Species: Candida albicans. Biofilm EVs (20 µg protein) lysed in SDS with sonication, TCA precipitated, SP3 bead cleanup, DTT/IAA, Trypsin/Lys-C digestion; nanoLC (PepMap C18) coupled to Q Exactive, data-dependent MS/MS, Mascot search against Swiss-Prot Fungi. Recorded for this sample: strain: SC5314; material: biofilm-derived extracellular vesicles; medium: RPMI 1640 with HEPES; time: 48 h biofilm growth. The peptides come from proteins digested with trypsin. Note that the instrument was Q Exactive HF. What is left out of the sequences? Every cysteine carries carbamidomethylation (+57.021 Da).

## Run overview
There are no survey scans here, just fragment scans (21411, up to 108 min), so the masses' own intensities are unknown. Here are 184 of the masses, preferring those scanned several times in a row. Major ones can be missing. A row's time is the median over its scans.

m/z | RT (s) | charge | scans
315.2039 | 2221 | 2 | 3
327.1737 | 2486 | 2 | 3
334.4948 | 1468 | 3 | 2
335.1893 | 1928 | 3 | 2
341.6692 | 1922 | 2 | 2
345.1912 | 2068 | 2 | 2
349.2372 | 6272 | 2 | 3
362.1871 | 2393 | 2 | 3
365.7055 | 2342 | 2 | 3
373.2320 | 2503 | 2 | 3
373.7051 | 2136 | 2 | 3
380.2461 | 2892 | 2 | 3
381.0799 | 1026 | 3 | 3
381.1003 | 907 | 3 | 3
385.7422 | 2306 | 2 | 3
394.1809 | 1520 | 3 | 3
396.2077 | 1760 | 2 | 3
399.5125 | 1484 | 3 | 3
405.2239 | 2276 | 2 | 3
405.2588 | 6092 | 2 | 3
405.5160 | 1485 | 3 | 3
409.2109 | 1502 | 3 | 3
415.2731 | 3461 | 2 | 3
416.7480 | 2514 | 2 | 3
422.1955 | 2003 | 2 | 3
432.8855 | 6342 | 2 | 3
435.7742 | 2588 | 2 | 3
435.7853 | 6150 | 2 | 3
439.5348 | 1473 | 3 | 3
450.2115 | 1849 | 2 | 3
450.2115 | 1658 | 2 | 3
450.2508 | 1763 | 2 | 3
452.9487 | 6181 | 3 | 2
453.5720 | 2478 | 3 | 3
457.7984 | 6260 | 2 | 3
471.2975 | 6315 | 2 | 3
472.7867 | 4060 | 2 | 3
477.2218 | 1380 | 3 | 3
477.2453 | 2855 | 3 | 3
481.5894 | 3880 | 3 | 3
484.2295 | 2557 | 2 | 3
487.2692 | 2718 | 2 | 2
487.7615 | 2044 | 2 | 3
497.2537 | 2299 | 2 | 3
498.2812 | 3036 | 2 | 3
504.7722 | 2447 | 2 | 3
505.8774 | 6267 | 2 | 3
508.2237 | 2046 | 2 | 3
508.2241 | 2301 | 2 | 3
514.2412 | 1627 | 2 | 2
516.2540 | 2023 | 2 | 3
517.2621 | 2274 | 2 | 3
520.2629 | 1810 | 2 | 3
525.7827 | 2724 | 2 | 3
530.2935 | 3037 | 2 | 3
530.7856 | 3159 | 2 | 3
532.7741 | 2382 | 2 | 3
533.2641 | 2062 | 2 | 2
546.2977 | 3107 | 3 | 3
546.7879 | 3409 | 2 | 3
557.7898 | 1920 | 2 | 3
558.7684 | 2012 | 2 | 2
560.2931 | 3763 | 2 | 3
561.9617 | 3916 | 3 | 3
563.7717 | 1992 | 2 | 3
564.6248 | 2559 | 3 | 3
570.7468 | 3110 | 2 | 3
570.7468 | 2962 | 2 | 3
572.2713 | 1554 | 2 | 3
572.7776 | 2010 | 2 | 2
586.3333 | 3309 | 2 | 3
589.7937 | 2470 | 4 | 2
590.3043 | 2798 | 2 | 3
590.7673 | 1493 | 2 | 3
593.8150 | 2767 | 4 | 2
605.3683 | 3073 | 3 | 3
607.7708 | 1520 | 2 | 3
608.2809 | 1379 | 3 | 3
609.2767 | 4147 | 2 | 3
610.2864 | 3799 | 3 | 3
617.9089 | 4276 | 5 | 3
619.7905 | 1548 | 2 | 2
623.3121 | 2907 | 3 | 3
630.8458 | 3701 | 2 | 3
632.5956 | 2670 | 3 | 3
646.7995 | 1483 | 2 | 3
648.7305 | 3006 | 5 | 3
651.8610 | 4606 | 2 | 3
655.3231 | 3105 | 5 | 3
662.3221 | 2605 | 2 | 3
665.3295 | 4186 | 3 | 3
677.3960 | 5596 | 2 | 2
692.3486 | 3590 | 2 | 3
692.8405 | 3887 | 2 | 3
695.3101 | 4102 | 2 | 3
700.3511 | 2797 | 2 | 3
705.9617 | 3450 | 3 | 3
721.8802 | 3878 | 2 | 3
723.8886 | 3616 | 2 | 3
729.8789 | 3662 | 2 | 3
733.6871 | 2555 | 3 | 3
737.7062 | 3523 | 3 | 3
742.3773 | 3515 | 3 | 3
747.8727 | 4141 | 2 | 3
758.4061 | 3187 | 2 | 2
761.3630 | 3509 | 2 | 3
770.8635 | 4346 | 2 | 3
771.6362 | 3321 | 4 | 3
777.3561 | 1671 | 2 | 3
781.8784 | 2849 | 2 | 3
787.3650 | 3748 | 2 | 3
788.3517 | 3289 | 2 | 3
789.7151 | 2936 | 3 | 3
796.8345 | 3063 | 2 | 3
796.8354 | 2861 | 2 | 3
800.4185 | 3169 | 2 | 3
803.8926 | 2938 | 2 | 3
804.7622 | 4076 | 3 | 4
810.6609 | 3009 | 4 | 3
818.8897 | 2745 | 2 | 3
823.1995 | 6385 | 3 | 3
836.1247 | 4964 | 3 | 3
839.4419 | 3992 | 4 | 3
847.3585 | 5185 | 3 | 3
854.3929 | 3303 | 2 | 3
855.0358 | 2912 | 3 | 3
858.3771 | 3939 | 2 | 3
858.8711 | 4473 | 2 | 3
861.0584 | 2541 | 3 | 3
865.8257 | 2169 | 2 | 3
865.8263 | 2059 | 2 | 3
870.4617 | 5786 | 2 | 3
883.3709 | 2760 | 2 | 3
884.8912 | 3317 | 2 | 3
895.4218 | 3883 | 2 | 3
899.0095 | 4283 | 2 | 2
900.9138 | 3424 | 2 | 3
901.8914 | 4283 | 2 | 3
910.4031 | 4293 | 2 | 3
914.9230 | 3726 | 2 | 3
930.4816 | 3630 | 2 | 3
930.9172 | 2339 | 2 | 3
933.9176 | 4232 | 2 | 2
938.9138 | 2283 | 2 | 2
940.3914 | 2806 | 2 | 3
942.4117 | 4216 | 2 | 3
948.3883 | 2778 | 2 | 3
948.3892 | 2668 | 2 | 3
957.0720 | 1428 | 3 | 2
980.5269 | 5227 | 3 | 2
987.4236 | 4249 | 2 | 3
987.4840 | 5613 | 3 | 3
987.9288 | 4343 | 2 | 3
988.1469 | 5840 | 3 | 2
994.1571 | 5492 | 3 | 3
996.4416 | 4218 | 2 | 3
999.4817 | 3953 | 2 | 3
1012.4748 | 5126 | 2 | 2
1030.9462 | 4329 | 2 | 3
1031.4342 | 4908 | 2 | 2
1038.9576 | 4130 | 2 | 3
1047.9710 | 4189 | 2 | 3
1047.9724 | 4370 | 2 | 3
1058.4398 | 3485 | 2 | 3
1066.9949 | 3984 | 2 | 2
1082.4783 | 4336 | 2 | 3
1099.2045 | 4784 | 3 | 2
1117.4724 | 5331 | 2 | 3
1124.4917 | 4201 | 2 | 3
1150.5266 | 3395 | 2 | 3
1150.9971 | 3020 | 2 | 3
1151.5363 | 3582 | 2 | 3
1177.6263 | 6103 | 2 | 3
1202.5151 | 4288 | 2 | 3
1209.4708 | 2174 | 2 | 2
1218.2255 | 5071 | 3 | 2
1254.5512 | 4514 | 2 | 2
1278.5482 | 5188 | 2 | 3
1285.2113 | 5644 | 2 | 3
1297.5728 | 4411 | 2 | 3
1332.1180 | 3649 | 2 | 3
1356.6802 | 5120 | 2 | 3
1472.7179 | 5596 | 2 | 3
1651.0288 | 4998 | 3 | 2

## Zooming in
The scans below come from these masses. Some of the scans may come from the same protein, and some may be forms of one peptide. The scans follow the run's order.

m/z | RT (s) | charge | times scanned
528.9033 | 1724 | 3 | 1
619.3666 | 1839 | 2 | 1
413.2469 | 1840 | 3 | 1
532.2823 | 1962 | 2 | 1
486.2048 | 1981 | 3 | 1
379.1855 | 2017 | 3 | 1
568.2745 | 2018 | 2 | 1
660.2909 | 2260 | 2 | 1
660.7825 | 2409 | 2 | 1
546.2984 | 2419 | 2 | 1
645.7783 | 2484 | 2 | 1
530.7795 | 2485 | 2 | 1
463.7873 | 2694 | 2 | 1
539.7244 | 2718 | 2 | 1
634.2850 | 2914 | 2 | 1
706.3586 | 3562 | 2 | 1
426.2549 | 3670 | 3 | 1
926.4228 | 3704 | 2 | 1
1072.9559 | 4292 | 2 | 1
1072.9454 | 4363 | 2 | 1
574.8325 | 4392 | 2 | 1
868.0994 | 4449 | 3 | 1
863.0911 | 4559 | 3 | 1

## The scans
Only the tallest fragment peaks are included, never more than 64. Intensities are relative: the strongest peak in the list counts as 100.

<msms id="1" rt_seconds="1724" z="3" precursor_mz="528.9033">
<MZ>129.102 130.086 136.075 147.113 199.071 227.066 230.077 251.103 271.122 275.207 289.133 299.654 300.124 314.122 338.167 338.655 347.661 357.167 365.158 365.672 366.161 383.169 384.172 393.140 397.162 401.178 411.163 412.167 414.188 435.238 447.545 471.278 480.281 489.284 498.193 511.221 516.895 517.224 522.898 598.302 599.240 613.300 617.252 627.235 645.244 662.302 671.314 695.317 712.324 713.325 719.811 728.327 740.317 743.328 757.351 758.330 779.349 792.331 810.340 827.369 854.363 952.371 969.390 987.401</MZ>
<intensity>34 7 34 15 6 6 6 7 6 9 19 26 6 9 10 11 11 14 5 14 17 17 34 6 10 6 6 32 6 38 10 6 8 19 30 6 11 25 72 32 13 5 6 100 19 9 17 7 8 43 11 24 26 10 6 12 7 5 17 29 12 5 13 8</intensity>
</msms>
Labelled peaks:
147.113 y1 +K
275.207 y2 +K
435.238 y3 +C
598.302 y4 +Y
299.654 y4++
713.325 y5 +D
357.167 y5++
827.369 y6 +N
414.188 y6++
613.300 y9++ +REL
447.545 y10+++ +D
728.327 y11++ +D
645.244 b5
758.330 b6 +L
987.401 b8 +ND
129.102 y1-H2O
130.086 y1-NH3
695.317 y5-H2O
810.340 y6-NH3
662.302 y10-NH3++
227.066 b2-H2O
498.193 b4-H2O
627.235 b5-H2O
314.122 b5-H2O++
740.317 b6-H2O
854.363 b7-H2O
969.390 b8-H2O
617.252 a5
522.898 p-H2O+++
230.077 int ND
289.133 int CK
383.169 int DRE-H2O
393.140 int NDY
401.178 int DRE
136.075 imm Y
Best candidate: EDDRELNDYCKK
Chance of being right: 99%
Competing matches: none
Protein: a variant or close relative of Aldo/keto reductase family protein (FOB64_006344, A0A8H6F0N5)

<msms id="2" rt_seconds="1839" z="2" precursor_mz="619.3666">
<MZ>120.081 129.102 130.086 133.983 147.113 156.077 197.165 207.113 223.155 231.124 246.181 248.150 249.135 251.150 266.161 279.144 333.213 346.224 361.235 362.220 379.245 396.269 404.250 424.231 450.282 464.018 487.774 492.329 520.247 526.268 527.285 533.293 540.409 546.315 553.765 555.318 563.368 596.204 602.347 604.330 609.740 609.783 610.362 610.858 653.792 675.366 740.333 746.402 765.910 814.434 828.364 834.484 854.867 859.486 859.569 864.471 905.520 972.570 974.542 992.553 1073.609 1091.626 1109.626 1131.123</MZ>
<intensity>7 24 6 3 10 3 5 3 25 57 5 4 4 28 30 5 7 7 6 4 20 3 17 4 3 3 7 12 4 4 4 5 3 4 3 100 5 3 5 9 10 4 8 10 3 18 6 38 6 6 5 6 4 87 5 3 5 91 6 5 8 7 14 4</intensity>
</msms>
Labelled peaks:
147.113 y1 +K
246.181 y2 +V
333.213 y3 +S
404.250 y4 +A
533.293 y5 +E
604.330 y6 +A
675.366 y7 +A
746.402 y8 +A
859.486 y9 +L
972.570 y10 +I
1109.626 y11 +H
555.318 y11++
266.161 b2 +KH
379.245 b3 +I
492.329 b4 +L
563.368 b5 +A
834.484 b8 +AAE
905.520 b9 +A
992.553 b10 +S
1091.626 b11 +V
546.315 b11++
129.102 y1-H2O
130.086 y1-NH3
248.150 b2-H2O
249.135 b2-NH3
361.235 b3-H2O
362.220 b3-NH3
974.542 b10-H2O
487.774 b10-H2O++
1073.609 b11-H2O
610.362 p-H2O++
610.858 p-NH3++
223.155 int HI-CO
251.150 int HI
Best candidate: KHILAAAEASVK
Chance of being right: 99%
Competing matches: none
Protein: Aldo/keto reductase family protein (FOB64_006344, A0A8H6F0N5)

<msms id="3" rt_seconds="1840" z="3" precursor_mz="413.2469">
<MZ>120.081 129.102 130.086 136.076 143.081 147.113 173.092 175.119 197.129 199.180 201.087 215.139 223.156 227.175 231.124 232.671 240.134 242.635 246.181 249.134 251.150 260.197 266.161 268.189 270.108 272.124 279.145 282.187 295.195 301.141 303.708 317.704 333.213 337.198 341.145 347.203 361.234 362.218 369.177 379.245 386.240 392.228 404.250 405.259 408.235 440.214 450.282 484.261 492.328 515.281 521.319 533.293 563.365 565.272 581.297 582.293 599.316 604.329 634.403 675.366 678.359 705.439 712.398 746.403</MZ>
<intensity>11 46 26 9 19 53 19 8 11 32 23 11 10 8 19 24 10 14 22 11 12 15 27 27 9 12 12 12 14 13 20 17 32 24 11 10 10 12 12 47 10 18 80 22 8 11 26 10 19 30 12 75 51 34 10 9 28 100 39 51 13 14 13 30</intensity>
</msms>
Same neutral mass as scan 2, in a different charge state and at about the same time. The peaks in common include that scan's y1, y2, y3, y4, y5, y6, y7 and y8.
Labelled peaks:
147.113 y1 +K
246.181 y2 +V
333.213 y3 +S
404.250 y4 +A
533.293 y5 +E
604.329 y6 +A
675.366 y7 +A
746.403 y8 +A
266.161 b2 +KH
379.245 b3 +I
492.328 b4 +L
563.365 b5 +A
282.187 b5++
634.403 b6 +A
317.704 b6++
705.439 b7 +A
129.102 y1-H2O
130.086 y1-NH3
386.240 y4-H2O
515.281 y5-H2O
249.134 b2-NH3
361.234 b3-H2O
362.218 b3-NH3
143.081 int AA
173.092 int AE-CO
199.180 int IL-CO
201.087 int AE
223.156 int HI-CO
227.175 int IL
251.150 int HI
272.124 int AAE
Best candidate: KHILAAAEASVK
Chance of being right: 99%
Competing matches: none
Protein: Aldo/keto reductase family protein (FOB64_006344, A0A8H6F0N5)

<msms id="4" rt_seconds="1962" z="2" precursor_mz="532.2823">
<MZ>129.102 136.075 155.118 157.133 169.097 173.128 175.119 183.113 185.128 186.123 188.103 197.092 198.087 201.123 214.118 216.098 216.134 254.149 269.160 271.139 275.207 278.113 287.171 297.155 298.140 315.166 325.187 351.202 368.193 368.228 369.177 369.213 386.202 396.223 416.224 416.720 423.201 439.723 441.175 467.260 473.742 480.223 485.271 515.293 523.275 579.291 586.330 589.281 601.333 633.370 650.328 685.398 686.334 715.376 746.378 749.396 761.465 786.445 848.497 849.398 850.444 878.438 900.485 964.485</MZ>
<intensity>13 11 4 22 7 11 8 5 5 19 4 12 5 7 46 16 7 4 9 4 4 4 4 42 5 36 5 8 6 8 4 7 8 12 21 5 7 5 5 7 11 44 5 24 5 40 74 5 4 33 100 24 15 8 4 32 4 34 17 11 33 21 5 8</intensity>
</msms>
Labelled peaks:
175.119 y1 +R
423.201 y3 +TM[Oxidation]
480.223 y4 +G
579.291 y5 +V
650.328 y6 +A
749.396 y7 +V
850.444 y8 +T
964.485 y9 +N
214.118 b2 +VN
315.166 b3 +T
485.271 b5 +VA
416.224 y4-CH4SO
515.293 y5-CH4SO
586.330 y6-CH4SO
685.398 y7-CH4SO
786.445 y8-CH4SO
416.720 y8-H2O++
900.485 y9-CH4SO
473.742 y9-H2O++
197.092 b2-NH3
297.155 b3-H2O
298.140 b3-NH3
396.223 b4-H2O
467.260 b5-H2O
186.123 a2
287.171 a3
523.275 p-H2O++
173.128 int TV-CO
183.113 int TV-H2O
188.103 int NT-CO
198.087 int NT-H2O
201.123 int TV
216.098 int NT
386.202 int NTVA
Best candidate: VNTVAVGTM[Oxidation]R
Chance of being right: 99%
Competing matches: none
Protein: Aldo/keto reductase family protein (FOB64_006344, A0A8H6F0N5)

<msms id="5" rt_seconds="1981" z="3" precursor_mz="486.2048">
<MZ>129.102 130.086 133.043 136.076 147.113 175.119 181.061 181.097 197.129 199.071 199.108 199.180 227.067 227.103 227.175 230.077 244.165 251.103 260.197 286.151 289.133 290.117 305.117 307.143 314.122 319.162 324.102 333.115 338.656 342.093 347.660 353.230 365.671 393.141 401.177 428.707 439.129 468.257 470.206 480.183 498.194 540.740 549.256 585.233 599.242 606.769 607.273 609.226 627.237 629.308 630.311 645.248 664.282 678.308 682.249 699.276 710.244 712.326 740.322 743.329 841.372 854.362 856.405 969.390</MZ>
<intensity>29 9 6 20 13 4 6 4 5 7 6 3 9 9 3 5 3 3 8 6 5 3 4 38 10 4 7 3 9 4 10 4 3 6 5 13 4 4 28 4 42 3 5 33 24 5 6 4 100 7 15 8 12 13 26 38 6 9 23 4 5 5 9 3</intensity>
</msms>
Against scan 1, this peptide measures about 128.10 Da lighter. Shared peaks include that scan's b5 and y1. Shifted by that mass, divided by the ion's charge: that scan's y3 to 307.143 (y2 here), y4 to 470.206 (y3 here), y5 to 585.233 (y4 here), y6 to 699.276 (y5 here), y9++ to 549.256 (y8++ here).
Labelled peaks:
147.113 y1 +K
307.143 y2 +C
470.206 y3 +Y
585.233 y4 +D
699.276 y5 +N
549.256 y8++ +REL
606.769 y9++ +D
664.282 y10++ +D
645.248 b5
129.102 y1-H2O
130.086 y1-NH3
289.133 y2-H2O
290.117 y2-NH3
682.249 y5-NH3
540.740 y8-NH3++
227.067 b2-H2O
342.093 b3-H2O
498.194 b4-H2O
627.237 b5-H2O
314.122 b5-H2O++
740.322 b6-H2O
854.362 b7-H2O
969.390 b8-H2O
230.077 int ND
286.151 int RE
324.102 int YC
393.141 int NDY
401.177 int DRE
439.129 int DYC
133.043 imm C(cam)
136.076 imm Y
607.273 y9++ M+1
Best candidate: EDDRELNDYCK
Chance of being right: 99%
Competing matches: none
Protein: a variant or close relative of Aldo/keto reductase family protein (FOB64_006344, A0A8H6F0N5)

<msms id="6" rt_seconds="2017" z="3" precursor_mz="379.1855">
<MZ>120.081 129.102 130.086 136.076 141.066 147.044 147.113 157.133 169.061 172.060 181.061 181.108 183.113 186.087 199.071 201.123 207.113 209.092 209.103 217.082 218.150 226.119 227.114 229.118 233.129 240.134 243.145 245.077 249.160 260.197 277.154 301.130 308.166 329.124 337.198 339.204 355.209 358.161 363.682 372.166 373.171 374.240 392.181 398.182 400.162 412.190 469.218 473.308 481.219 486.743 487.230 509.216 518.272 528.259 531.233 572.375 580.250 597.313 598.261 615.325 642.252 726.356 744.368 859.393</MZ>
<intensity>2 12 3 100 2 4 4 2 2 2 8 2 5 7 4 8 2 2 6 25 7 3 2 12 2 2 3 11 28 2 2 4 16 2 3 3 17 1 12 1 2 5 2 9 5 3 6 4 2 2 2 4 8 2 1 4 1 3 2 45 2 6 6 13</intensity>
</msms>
Labelled peaks:
147.113 y1 +K
218.150 y2 +A
355.209 y3 +H
518.272 y4 +Y
615.325 y5 +P
308.166 y5++
744.368 y6 +E
859.393 y7 +D
486.743 y8++ +L
277.154 b2 +YL
392.181 b3 +D
129.102 y1-H2O
130.086 y1-NH3
201.123 y2-NH3
337.198 y3-H2O
726.356 y6-H2O
363.682 y6-H2O++
249.160 a2
181.108 int HA-CO
209.103 int HA
217.082 int DE-CO
229.118 int LD
245.077 int DE
301.130 int YH
358.161 int LDE
372.166 int YHA
398.182 int PYH
469.218 int PYHA
136.076 imm Y
Best candidate: YLDEPYHAK
Chance of being right: 99%
Competing matches: none
Protein: a variant or close relative of Aldo/keto reductase family protein (FOB64_006344, A0A8H6F0N5)

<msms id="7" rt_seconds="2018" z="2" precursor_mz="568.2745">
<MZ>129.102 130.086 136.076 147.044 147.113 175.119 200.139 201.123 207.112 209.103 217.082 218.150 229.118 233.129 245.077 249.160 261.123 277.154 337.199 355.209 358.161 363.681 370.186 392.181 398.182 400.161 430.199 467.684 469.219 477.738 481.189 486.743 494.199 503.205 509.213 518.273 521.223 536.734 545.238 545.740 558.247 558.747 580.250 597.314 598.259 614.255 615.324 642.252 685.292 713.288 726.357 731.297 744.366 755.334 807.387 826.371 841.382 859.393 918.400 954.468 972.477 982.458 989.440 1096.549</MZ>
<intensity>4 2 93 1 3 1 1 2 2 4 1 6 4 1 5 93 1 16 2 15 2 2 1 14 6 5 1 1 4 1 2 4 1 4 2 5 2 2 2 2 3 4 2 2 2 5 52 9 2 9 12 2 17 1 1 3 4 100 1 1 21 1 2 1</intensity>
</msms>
The same neutral mass as scan 6, at another charge and at about the same time. Recurring here: scan 6's y1, y2, y3, y4, y5, y6, y7 and y8++.
Labelled peaks:
147.113 y1 +K
218.150 y2 +A
355.209 y3 +H
518.273 y4 +Y
615.324 y5 +P
744.366 y6 +E
859.393 y7 +D
430.199 y7++
972.477 y8 +L
486.743 y8++
277.154 b2 +YL
392.181 b3 +D
521.223 b4 +E
918.400 b7 +PYH
989.440 b8 +A
129.102 y1-H2O
130.086 y1-NH3
200.139 y2-H2O
201.123 y2-NH3
337.199 y3-H2O
726.357 y6-H2O
363.681 y6-H2O++
841.382 y7-H2O
954.468 y8-H2O
477.738 y8-H2O++
249.160 a2
209.103 int HA
217.082 int DE-CO
229.118 int LD
233.129 int PY-CO
245.077 int DE
261.123 int PY
358.161 int LDE
398.182 int PYH
469.219 int PYHA
136.076 imm Y
Best candidate: YLDEPYHAK
Chance of being right: 99%
Competing matches: none
Protein: a variant or close relative of Aldo/keto reductase family protein (FOB64_006344, A0A8H6F0N5)

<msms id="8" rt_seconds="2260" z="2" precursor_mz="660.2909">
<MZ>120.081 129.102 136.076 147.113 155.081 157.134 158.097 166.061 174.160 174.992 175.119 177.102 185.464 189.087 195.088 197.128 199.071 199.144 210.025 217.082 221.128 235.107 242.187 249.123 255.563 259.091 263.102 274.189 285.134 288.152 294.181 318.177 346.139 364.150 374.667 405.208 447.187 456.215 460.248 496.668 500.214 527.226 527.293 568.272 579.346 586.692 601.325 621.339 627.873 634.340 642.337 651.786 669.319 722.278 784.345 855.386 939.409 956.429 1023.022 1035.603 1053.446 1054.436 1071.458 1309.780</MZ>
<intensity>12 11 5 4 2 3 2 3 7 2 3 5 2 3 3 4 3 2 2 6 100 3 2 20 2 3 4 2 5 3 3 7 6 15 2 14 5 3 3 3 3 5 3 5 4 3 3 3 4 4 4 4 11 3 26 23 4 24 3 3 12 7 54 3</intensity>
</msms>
Labelled peaks:
147.113 y1 +K
318.177 y3 +NG
405.208 y4 +S
568.272 y5 +Y
669.319 y6 +T
784.345 y7 +D
855.386 y8 +A
956.429 y9 +T
1071.458 y10 +D
249.123 b2 +TF
364.150 b3 +D
129.102 y1-H2O
939.409 y9-NH3
1053.446 y10-H2O
1054.436 y10-NH3
527.226 y10-H2O++
346.139 b3-H2O
447.187 b4-H2O
221.128 a2
189.087 int DT-CO
199.071 int DT-H2O
217.082 int DT
235.107 int FD-CO
263.102 int FD
120.081 imm F
136.076 imm Y
Best candidate: TFDTADTYSNGK
Chance of being right: 99%
Competing matches: none
Protein: Aldo/keto reductase family protein (FOB64_006344, A0A8H6F0N5)

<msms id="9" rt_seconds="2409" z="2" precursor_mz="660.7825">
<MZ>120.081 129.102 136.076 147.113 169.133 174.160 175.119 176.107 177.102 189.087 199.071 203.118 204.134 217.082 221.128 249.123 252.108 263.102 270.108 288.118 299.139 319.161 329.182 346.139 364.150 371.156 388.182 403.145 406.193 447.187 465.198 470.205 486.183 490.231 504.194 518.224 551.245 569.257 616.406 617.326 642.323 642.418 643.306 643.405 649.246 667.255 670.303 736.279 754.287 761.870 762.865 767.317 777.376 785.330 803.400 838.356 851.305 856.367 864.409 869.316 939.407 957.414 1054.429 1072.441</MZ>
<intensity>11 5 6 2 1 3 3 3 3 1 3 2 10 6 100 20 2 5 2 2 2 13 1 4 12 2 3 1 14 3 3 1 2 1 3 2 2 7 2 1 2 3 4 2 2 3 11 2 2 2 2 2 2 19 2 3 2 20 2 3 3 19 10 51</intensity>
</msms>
Compared with scan 8, this peptide measures about 0.98 Da heavier. Shared peaks include scan 8's b2, b3 and y1. Shifted by that mass: scan 8's y3 to 319.161, y4 to 406.193, y5 to 569.257, y6 to 670.303, y7 to 785.330.
Labelled peaks:
147.113 y1 +K
204.134 y2 +G
319.161 y3 +N[Deamidated]
406.193 y4 +S
569.257 y5 +Y
670.303 y6 +T
785.330 y7 +D
856.367 y8 +A
957.414 y9 +T
1072.441 y10 +D
249.123 b2 +TF
364.150 b3 +D
465.198 b4 +T
129.102 y1-H2O
388.182 y4-H2O
551.245 y5-H2O
767.317 y7-H2O
838.356 y8-H2O
939.407 y9-H2O
470.205 y9-H2O++
1054.429 y10-H2O
346.139 b3-H2O
447.187 b4-H2O
518.224 b5-H2O
221.128 a2
189.087 int DT-CO
199.071 int DT-H2O
217.082 int DT
263.102 int FD
270.108 int DTA-H2O
288.118 int DTA
403.145 int DTAD
120.081 imm F
136.076 imm Y
Best candidate: TFDTADTYSN[Deamidated]GK
Chance of being right: 99%
Competing matches: none
Protein: Aldo/keto reductase family protein (FOB64_006344, A0A8H6F0N5)

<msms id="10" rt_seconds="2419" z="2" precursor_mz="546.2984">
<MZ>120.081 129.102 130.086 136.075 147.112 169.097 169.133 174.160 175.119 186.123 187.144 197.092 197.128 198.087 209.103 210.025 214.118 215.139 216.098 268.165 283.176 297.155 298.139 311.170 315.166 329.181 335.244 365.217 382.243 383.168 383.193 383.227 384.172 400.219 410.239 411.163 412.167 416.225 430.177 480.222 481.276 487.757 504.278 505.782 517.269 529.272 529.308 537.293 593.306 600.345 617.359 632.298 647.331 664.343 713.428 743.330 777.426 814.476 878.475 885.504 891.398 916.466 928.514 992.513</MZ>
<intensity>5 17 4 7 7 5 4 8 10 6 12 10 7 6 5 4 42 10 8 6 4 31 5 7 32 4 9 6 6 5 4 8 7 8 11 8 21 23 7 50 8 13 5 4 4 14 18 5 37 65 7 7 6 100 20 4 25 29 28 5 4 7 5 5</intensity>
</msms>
Labelled peaks:
175.119 y1 +R
480.222 y4 +GTM[Oxidation]
593.306 y5 +I
297.155 y5++
664.343 y6 +A
777.426 y7 +I
878.475 y8 +T
992.513 y9 +N
214.118 b2 +VN
315.166 b3 +T
416.225 y4-CH4SO
529.308 y5-CH4SO
600.345 y6-CH4SO
713.428 y7-CH4SO
814.476 y8-CH4SO
928.514 y9-CH4SO
487.757 y9-H2O++
197.092 b2-NH3
298.139 b3-NH3
410.239 b4-H2O
481.276 b5-H2O
186.123 a2
537.293 p-H2O++
187.144 int TI-CO
197.128 int TI-H2O
198.087 int NT-H2O
215.139 int TI
216.098 int NT
311.170 int NTI-H2O
329.181 int NTI
400.219 int NTIA
Best candidate: VNTIAIGTM[Oxidation]R
Chance of being right: 99%
Competing matches: none
Protein: a variant or close relative of Aldo/keto reductase family protein (FOB64_006344, A0A8H6F0N5)

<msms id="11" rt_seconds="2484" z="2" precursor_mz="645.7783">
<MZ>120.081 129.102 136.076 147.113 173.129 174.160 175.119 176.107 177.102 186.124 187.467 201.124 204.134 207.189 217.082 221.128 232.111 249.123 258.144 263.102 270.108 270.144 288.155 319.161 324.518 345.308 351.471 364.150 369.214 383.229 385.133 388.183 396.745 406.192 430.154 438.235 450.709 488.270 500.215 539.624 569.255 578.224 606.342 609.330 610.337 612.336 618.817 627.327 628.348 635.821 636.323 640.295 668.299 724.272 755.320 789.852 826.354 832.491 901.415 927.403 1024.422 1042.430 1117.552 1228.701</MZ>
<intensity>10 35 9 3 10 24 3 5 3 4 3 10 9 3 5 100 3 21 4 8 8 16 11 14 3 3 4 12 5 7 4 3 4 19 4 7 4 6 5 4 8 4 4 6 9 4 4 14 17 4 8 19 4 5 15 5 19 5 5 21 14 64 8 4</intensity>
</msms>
Labelled peaks:
147.113 y1 +K
204.134 y2 +G
319.161 y3 +N[Deamidated]
406.192 y4 +S
569.255 y5 +Y
640.295 y6 +A
755.320 y7 +D
826.354 y8 +A
927.403 y9 +T
1042.430 y10 +D
249.123 b2 +TF
364.150 b3 +D
129.102 y1-H2O
186.124 y2-H2O
388.183 y4-H2O
1024.422 y10-H2O
221.128 a2
217.082 int DT
263.102 int FD
120.081 imm F
136.076 imm Y
Best candidate: TFDTADAYSN[Deamidated]GK
Chance of being right: 99%
Competing matches: none
Protein: a variant or close relative of Aldo/keto reductase family protein (FOB64_006344, A0A8H6F0N5)

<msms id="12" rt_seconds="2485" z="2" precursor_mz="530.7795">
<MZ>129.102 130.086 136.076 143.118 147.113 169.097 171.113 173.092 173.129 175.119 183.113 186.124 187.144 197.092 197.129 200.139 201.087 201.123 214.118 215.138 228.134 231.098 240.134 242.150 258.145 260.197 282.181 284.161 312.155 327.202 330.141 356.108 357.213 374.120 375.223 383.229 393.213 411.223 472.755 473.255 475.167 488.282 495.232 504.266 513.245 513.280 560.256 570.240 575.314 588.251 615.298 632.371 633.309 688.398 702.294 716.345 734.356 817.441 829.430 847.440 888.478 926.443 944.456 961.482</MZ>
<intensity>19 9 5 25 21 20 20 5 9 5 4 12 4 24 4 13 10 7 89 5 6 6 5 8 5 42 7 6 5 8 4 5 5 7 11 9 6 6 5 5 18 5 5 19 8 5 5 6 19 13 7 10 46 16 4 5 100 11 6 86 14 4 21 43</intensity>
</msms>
Labelled peaks:
147.113 y1 +K
260.197 y2 +I
375.223 y3 +D
504.266 y4 +E
633.309 y5 +E
734.356 y6 +T
847.440 y7 +L
961.482 y8 +N
214.118 b2 +VN
327.202 b3 +L
129.102 y1-H2O
130.086 y1-NH3
357.213 y3-H2O
615.298 y5-H2O
716.345 y6-H2O
829.430 y7-H2O
944.456 y8-NH3
197.092 b2-NH3
411.223 b4-NH3
186.124 a2
187.144 int LT-CO
197.129 int LT-H2O
200.139 int NL-CO
215.138 int LT
228.134 int NL
231.098 int TE
356.108 int EED-H2O
374.120 int EED
475.167 int TEED
Best candidate: VNLTEEDIK
Chance of being right: 99%
Competing matches: none
Protein: a variant or close relative of Aldo/keto reductase family protein (FOB64_006344, A0A8H6F0N5)

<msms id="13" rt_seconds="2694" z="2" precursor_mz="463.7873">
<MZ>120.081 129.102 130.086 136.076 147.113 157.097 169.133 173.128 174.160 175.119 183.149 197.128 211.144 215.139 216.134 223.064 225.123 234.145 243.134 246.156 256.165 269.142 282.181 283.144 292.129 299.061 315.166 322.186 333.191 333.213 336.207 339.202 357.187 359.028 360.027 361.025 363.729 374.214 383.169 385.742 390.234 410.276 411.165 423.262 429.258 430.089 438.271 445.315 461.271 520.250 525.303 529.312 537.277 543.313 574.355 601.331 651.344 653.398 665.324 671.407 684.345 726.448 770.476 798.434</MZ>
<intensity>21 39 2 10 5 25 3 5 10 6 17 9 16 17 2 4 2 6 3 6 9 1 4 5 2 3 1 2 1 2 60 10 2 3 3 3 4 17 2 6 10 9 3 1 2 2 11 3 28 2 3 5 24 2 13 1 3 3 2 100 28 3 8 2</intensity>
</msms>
Labelled peaks:
147.113 y1 +K
234.145 y2 +S
333.213 y3 +V
390.234 y4 +G
461.271 y5 +A
574.355 y6 +I
671.407 y7 +P
336.207 y7++
770.476 y8 +V
385.742 y8++
157.097 b2 +GV
256.165 b3 +V
130.086 y1-NH3
216.134 y2-H2O
653.398 y7-H2O
129.102 a2
169.133 int VP-CO
183.149 int PI-CO
197.128 int VP
211.144 int PI
282.181 int PIA
315.166 int AGVS
339.202 int PIAG
438.271 int PIAGV
525.303 int PIAGVS
Best candidate: GVVPIAGVSK
Chance of being right: 99%
Competing matches: none
Protein: a variant or close relative of Aldo/keto reductase family protein (FOB64_006344, A0A8H6F0N5)

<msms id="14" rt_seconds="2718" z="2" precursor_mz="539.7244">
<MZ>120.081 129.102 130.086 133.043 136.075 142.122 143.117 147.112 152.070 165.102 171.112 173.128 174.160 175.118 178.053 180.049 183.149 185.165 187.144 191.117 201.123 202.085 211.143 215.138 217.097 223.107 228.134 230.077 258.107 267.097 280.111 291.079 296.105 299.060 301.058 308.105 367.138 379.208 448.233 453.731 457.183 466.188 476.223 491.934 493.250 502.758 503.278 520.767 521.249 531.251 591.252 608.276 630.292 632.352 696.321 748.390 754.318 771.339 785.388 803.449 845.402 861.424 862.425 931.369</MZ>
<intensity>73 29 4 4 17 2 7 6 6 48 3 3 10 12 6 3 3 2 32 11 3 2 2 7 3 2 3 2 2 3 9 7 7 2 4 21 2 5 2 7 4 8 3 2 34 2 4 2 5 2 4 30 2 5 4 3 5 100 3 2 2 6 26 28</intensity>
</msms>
Labelled peaks:
175.118 y1 +R
379.208 y3 +GF
493.250 y4 +N
608.276 y5 +D
771.339 y6 +Y
931.369 y7 +C
466.188 y7++
308.105 b2 +FC
476.223 y4-NH3
591.252 y5-NH3
754.318 y6-NH3
457.183 y7-H2O++
280.111 a2
230.077 int DN
120.081 imm F
133.043 imm C(cam)
136.075 imm Y
Best candidate: FCYDNGFR
Chance of being right: 99%
Competing matches: none
Protein: Aldo/keto reductase family protein (FOB64_006344, A0A8H6F0N5)

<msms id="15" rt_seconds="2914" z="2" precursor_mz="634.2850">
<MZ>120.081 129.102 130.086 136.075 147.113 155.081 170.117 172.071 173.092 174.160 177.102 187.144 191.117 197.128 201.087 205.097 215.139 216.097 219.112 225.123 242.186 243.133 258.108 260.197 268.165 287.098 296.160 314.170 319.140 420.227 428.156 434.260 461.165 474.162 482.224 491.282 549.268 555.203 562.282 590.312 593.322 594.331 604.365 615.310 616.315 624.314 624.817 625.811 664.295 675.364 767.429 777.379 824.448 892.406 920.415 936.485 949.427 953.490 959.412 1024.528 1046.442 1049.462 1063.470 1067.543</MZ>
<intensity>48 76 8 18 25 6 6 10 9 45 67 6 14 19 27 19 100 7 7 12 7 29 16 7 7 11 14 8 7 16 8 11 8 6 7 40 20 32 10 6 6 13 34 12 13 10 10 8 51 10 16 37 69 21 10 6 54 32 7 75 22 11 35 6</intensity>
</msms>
Labelled peaks:
147.113 y1 +K
260.197 y2 +L
420.227 y3 +C
549.268 y4 +E
664.295 y5 +D
777.379 y6 +I
892.406 y7 +D
949.427 y8 +G
1063.470 y9 +N
205.097 b2 +GF
319.140 b3 +N
129.102 y1-H2O
130.086 y1-NH3
242.186 y2-H2O
1046.442 y9-NH3
474.162 b5-NH3
177.102 a2
287.098 int NGD
120.081 imm F
Best candidate: GFNGDIDECLK
Chance of being right: 99%
Competing matches: none
Protein: Aldo/keto reductase family protein (FOB64_006344, A0A8H6F0N5)

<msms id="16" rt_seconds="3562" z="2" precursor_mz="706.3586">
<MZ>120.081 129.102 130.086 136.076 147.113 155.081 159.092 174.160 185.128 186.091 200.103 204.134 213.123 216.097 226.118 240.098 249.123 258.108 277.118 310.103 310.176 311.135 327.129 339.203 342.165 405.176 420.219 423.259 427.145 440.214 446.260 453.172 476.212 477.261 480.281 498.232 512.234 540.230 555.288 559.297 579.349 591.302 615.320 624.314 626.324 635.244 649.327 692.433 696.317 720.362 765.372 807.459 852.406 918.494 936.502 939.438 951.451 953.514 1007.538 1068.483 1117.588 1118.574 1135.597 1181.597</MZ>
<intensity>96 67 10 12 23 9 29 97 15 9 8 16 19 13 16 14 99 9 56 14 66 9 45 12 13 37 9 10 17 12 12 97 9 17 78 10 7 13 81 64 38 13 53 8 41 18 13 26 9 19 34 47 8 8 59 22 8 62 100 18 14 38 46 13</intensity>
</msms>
Labelled peaks:
147.113 y1 +K
310.176 y2 +Y
423.259 y3 +I
480.281 y4 +G
579.349 y5 +V
692.433 y6 +L
807.459 y7 +D
936.502 y8 +E
1007.538 y9 +A
1135.597 y10 +Q
277.118 b2 +FE
405.176 b3 +Q
476.212 b4 +A
129.102 y1-H2O
130.086 y1-NH3
918.494 y8-H2O
1117.588 y10-H2O
1118.574 y10-NH3
559.297 y10-H2O++
624.314 y11-NH3++
249.123 a2
200.103 int QA
240.098 int EQ-H2O
258.108 int EQ
120.081 imm F
136.076 imm Y
Best candidate: FEQAEDLVGIYK
Chance of being right: 99%
Competing matches: none
Protein: a variant or close relative of Aldo/keto reductase family protein (FOB64_006344, A0A8H6F0N5)

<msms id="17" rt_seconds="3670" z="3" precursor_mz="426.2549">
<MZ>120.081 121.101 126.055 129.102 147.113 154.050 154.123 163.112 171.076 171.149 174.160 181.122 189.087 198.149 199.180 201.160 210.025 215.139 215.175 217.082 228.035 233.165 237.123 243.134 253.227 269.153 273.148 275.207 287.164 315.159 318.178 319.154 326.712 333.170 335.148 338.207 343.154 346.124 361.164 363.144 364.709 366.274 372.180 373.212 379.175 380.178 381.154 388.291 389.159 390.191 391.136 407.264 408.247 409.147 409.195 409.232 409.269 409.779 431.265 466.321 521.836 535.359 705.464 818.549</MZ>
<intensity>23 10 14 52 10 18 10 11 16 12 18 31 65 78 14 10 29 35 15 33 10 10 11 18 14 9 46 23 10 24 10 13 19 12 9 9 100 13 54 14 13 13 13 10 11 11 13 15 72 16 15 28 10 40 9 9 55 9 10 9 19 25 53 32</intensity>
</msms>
Labelled peaks:
147.113 y1 +K
275.207 y2 +K
388.291 y3 +I
535.359 y4 +F
705.464 y6 +GL
818.549 y7 +L
409.779 y7++
466.321 y8++ +L
217.082 b2 +SE
346.124 b3 +E
129.102 y1-H2O
521.836 y9-H2O++
189.087 a2
431.265 int LGLF
120.081 imm F
Best candidate: SEELLGLFIKK
Chance of being right: 99%
Competing matches: none
Protein: Aldo/keto reductase family protein (FOB64_006344, A0A8H6F0N5)

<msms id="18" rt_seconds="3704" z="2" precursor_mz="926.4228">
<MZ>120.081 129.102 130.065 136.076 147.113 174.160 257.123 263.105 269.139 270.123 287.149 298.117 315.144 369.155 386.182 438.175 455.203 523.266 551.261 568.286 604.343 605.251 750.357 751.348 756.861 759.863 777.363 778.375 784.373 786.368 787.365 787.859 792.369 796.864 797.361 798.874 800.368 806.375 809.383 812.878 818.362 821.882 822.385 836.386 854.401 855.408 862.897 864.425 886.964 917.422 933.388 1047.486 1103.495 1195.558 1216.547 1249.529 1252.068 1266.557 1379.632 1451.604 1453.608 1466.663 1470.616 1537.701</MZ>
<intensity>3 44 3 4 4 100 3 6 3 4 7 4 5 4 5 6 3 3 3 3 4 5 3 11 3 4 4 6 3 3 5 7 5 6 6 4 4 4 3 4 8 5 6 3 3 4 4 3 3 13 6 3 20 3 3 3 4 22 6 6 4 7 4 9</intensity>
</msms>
Labelled peaks:
147.113 y1 +K
605.251 y5
818.362 y7 +NV
933.388 y8 +D
1103.495 y10 +GL
1266.557 y11 +Y
1379.632 y12 +I
1466.663 y13 +S
1537.701 y14 +A
315.144 b2 +QW
386.182 b3 +A
806.375 b7
129.102 y1-H2O
1249.529 y11-NH3
298.117 b2-NH3
369.155 b3-NH3
455.203 b4-H2O
568.286 b5-H2O
287.149 a2
917.422 p-H2O++
136.076 imm Y
Best candidate: QWASIYGLDNVNDNDK
Chance of being right: 90%
Competing matches: none
Protein: a variant or close relative of Aldo/keto reductase family protein (FOB64_006344, A0A8H6F0N5)

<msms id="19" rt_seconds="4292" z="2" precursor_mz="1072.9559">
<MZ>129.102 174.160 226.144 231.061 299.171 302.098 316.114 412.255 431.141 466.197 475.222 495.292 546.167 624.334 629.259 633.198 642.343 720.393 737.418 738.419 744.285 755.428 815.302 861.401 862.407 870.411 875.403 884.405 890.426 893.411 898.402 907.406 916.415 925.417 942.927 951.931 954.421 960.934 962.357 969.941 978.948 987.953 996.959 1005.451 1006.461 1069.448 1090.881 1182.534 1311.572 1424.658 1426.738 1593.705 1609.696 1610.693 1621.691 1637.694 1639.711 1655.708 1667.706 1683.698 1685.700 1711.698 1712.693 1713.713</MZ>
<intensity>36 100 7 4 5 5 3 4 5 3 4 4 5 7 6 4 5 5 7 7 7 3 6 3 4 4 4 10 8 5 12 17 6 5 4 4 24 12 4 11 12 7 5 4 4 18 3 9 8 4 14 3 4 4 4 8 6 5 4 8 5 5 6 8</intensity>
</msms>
Labelled peaks:
466.197 y4
629.259 y5 +Y
744.285 y6 +D
954.421 y8 +PI
1069.448 y9 +D
1182.534 y10 +I
1311.572 y11 +E
1424.658 y12 +L
231.061 b2 +DD
302.098 b3 +A
431.141 b4 +E
546.167 b5 +D
633.198 b6 +S
962.357 b9 +SLE
129.102 y1-H2O
890.426 y8-CH4SO
1005.451 y9-CH4SO
815.302 b8-H2O
316.114 int DAE
1006.461 y9-CH4SO M+1
Best candidate: DDAEDSSLEIDPIDYM[Oxidation]N[Deamidated]GK picked at isotope +1
Chance of being right: 65%
Competing matches: another sequence or form - 35%
Protein: Aldo/keto reductase family protein (FOB64_006344, A0A8H6F0N5), if the peptide is right

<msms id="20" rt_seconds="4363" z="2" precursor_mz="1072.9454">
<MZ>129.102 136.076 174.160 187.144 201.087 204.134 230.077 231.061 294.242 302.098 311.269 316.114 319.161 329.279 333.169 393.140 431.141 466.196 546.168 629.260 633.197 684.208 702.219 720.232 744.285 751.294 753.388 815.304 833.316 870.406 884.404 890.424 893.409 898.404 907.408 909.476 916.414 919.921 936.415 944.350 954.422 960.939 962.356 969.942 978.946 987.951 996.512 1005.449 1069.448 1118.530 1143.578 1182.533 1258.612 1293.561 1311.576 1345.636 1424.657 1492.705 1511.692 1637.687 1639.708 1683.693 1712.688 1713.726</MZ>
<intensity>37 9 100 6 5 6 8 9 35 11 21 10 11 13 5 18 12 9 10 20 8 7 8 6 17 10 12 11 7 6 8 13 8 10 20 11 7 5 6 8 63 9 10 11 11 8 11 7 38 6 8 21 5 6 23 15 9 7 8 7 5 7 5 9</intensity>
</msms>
Labelled peaks:
204.134 y2 +GK
319.161 y3 +N[Deamidated]
466.196 y4 +M[Oxidation]
629.260 y5 +Y
744.285 y6 +D
954.422 y8 +PI
1069.448 y9 +D
1182.533 y10 +I
1311.576 y11 +E
1424.657 y12 +L
1511.692 y13 +S
231.061 b2 +DD
302.098 b3 +A
431.141 b4 +E
546.168 b5 +D
633.197 b6 +S
720.232 b7 +S
833.316 b8 +L
962.356 b9 +E
129.102 y1-H2O
890.424 y8-CH4SO
936.415 y8-H2O
1005.449 y9-CH4SO
1118.530 y10-CH4SO
1293.561 y11-H2O
702.219 b7-H2O
815.304 b8-H2O
944.350 b9-H2O
201.087 int AE
316.114 int DAE
751.294 int PIDYM[Oxidation]N[Deamidated]
136.076 imm Y
Best candidate: DDAEDSSLEIDPIDYM[Oxidation]N[Deamidated]GK picked at isotope +1
Chance of being right: 90%
Competing matches: none
Protein: Aldo/keto reductase family protein (FOB64_006344, A0A8H6F0N5)

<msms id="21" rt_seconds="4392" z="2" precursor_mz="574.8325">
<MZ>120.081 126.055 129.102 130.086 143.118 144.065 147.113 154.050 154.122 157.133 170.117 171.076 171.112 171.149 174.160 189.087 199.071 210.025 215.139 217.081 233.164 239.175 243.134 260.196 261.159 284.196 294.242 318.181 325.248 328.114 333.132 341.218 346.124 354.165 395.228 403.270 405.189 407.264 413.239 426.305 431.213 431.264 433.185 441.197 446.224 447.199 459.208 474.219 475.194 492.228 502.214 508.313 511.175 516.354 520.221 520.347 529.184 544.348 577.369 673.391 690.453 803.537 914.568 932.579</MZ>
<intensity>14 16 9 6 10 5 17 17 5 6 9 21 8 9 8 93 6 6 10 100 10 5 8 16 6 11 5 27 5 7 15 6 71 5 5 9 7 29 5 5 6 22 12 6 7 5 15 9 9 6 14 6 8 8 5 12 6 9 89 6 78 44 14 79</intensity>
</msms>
Relative to scan 17, this peptide measures about 128.09 Da lighter. Shared peaks include that scan's b2, b3 and y1. Shifted by that mass: scan 17's y3 to 260.196 (y2 here), y4 to 407.264 (y3 here), y6 to 577.369 (y5 here), y7 to 690.453 (y6 here).
Labelled peaks:
147.113 y1 +K
260.196 y2 +I
407.264 y3 +F
520.347 y4 +L
577.369 y5 +G
690.453 y6 +L
803.537 y7 +L
932.579 y8 +E
217.081 b2 +SE
346.124 b3 +E
459.208 b4 +L
129.102 y1-H2O
130.086 y1-NH3
914.568 y8-H2O
199.071 b2-H2O
328.114 b3-H2O
441.197 b4-H2O
189.087 a2
431.213 a4
143.118 int LG-CO
171.112 int LG
215.139 int EL-CO
233.164 int LF-CO
243.134 int EL
261.159 int LF
284.196 int LLG
318.181 int GLF
413.239 int ELLG
431.264 int LGLF
120.081 imm F
Best candidate: SEELLGLFIK
Chance of being right: 99%
Competing matches: none
Protein: Aldo/keto reductase family protein (FOB64_006344, A0A8H6F0N5)

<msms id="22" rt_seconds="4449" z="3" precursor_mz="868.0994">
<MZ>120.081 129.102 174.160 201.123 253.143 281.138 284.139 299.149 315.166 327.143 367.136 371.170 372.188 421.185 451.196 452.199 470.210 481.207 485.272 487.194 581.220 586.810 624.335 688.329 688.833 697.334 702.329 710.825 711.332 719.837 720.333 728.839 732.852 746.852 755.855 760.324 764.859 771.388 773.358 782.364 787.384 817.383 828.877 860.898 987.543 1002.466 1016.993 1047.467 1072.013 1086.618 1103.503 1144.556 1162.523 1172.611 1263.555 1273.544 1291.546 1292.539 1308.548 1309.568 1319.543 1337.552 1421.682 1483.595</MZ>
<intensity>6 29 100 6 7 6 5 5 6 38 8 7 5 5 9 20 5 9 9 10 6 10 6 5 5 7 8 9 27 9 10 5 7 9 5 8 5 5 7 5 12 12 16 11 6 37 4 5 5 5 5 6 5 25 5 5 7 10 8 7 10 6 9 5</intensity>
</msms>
Labelled peaks:
1421.682 y13
817.383 y15++ +PN[Deamidated]
860.898 y16++ +S
1002.466 y18++ +PW
315.166 b3 +NSI
372.188 b4 +G
485.272 b5 +L
129.102 y1-H2O
120.081 imm F
Best candidate: NSIGLIPWSPN[Deamidated]GGGVLCRPFDSEK picked at isotope +1
Chance of being right: 65%
Competing matches: another sequence or form - 35%
Protein: a variant or close relative of Aldo/keto reductase family protein (FOB64_006344, A0A8H6F0N5), if the peptide is right

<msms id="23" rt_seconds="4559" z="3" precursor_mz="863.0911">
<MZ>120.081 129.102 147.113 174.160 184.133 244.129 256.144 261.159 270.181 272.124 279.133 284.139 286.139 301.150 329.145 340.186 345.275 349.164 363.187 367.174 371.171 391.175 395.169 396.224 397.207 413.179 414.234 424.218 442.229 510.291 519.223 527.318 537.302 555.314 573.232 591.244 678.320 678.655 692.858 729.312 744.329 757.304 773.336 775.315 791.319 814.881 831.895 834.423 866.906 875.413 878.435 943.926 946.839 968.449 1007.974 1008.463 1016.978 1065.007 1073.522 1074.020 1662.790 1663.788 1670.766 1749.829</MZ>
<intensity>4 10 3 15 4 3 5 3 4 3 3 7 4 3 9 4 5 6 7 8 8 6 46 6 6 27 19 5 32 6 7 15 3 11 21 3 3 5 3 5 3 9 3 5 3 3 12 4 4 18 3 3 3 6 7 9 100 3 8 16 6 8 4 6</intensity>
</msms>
Labelled peaks:
147.113 y1 +K
363.187 y3 +SE
878.435 y7
1662.790 y15
831.895 y15++
1749.829 y16 +S
875.413 y16++
968.449 y17++ +W
1016.978 y18++ +P
1073.522 y19++ +I
272.124 b3 +N[Deamidated]GV
329.145 b4 +G
442.229 b5 +L
555.314 b6 +I
129.102 y1-H2O
866.906 y16-NH3++
1007.974 y18-H2O++
1008.463 y18-NH3++
1065.007 y19-NH3++
424.218 b5-H2O
537.302 b6-H2O
244.129 a3
301.150 a4
414.234 a5
527.318 a6
256.144 int PW-CO
270.181 int VGL
284.139 int PW
371.171 int PWS
413.179 int PNSGG
120.081 imm F
1074.020 y19++ M+1
1663.788 y15 M+1
Best candidate: N[Deamidated]GVGLIPWSPNSGGVLCRPFDSEK
Chance of being right: 90%
Competing matches: none
Protein: a variant or close relative of Aldo/keto reductase family protein (FOB64_006344, A0A8H6F0N5)

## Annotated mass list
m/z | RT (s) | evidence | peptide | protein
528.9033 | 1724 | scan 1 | EDDRELNDYCKK | a variant or close relative of Aldo/keto reductase family protein (A0A8H6F0N5)
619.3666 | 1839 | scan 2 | KHILAAAEASVK | Aldo/keto reductase family protein (A0A8H6F0N5)
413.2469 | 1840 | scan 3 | KHILAAAEASVK | Aldo/keto reductase family protein (A0A8H6F0N5)
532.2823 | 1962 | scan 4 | VNTVAVGTM[Oxidation]R | Aldo/keto reductase family protein (A0A8H6F0N5)
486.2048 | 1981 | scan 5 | EDDRELNDYCK | a variant or close relative of Aldo/keto reductase family protein (A0A8H6F0N5)
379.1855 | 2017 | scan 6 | YLDEPYHAK | a variant or close relative of Aldo/keto reductase family protein (A0A8H6F0N5)
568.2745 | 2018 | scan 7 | YLDEPYHAK | a variant or close relative of Aldo/keto reductase family protein (A0A8H6F0N5)
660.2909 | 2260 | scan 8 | TFDTADTYSNGK | Aldo/keto reductase family protein (A0A8H6F0N5)
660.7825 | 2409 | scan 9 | TFDTADTYSN[Deamidated]GK | Aldo/keto reductase family protein (A0A8H6F0N5)
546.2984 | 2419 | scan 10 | VNTIAIGTM[Oxidation]R | a variant or close relative of Aldo/keto reductase family protein (A0A8H6F0N5)
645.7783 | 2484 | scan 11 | TFDTADAYSN[Deamidated]GK | a variant or close relative of Aldo/keto reductase family protein (A0A8H6F0N5)
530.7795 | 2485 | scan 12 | VNLTEEDIK | a variant or close relative of Aldo/keto reductase family protein (A0A8H6F0N5)
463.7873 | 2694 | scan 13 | GVVPIAGVSK | a variant or close relative of Aldo/keto reductase family protein (A0A8H6F0N5)
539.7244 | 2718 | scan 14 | FCYDNGFR | Aldo/keto reductase family protein (A0A8H6F0N5)
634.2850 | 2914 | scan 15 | GFNGDIDECLK | Aldo/keto reductase family protein (A0A8H6F0N5)
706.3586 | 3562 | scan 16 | FEQAEDLVGIYK | a variant or close relative of Aldo/keto reductase family protein (A0A8H6F0N5)
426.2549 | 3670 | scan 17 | SEELLGLFIKK | Aldo/keto reductase family protein (A0A8H6F0N5)
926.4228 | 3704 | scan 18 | QWASIYGLDNVNDNDK | a variant or close relative of Aldo/keto reductase family protein (A0A8H6F0N5)
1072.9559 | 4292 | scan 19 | DDAEDSSLEIDPIDYM[Oxidation]N[Deamidated]GK picked at isotope +1 (uncertain) | Aldo/keto reductase family protein (A0A8H6F0N5), if the peptide is right
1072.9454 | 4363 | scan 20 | DDAEDSSLEIDPIDYM[Oxidation]N[Deamidated]GK picked at isotope +1 | Aldo/keto reductase family protein (A0A8H6F0N5)
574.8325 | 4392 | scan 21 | SEELLGLFIK | Aldo/keto reductase family protein (A0A8H6F0N5)
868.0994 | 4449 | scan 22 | NSIGLIPWSPN[Deamidated]GGGVLCRPFDSEK picked at isotope +1 (uncertain) | a variant or close relative of Aldo/keto reductase family protein (A0A8H6F0N5), if the peptide is right
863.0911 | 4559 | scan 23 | N[Deamidated]GVGLIPWSPNSGGVLCRPFDSEK | a variant or close relative of Aldo/keto reductase family protein (A0A8H6F0N5)

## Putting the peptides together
- Scans 1, 2, 3, 4, 5, 6, 7, 8, 9, 10, 11, 12, 13, 14, 15, 16, 17, 18, 20, 21 and 23: 18 peptides of Aldo/keto reductase family protein (FOB64_006344, A0A8H6F0N5) or of its close relatives. Scans 19 and 22 may belong here too.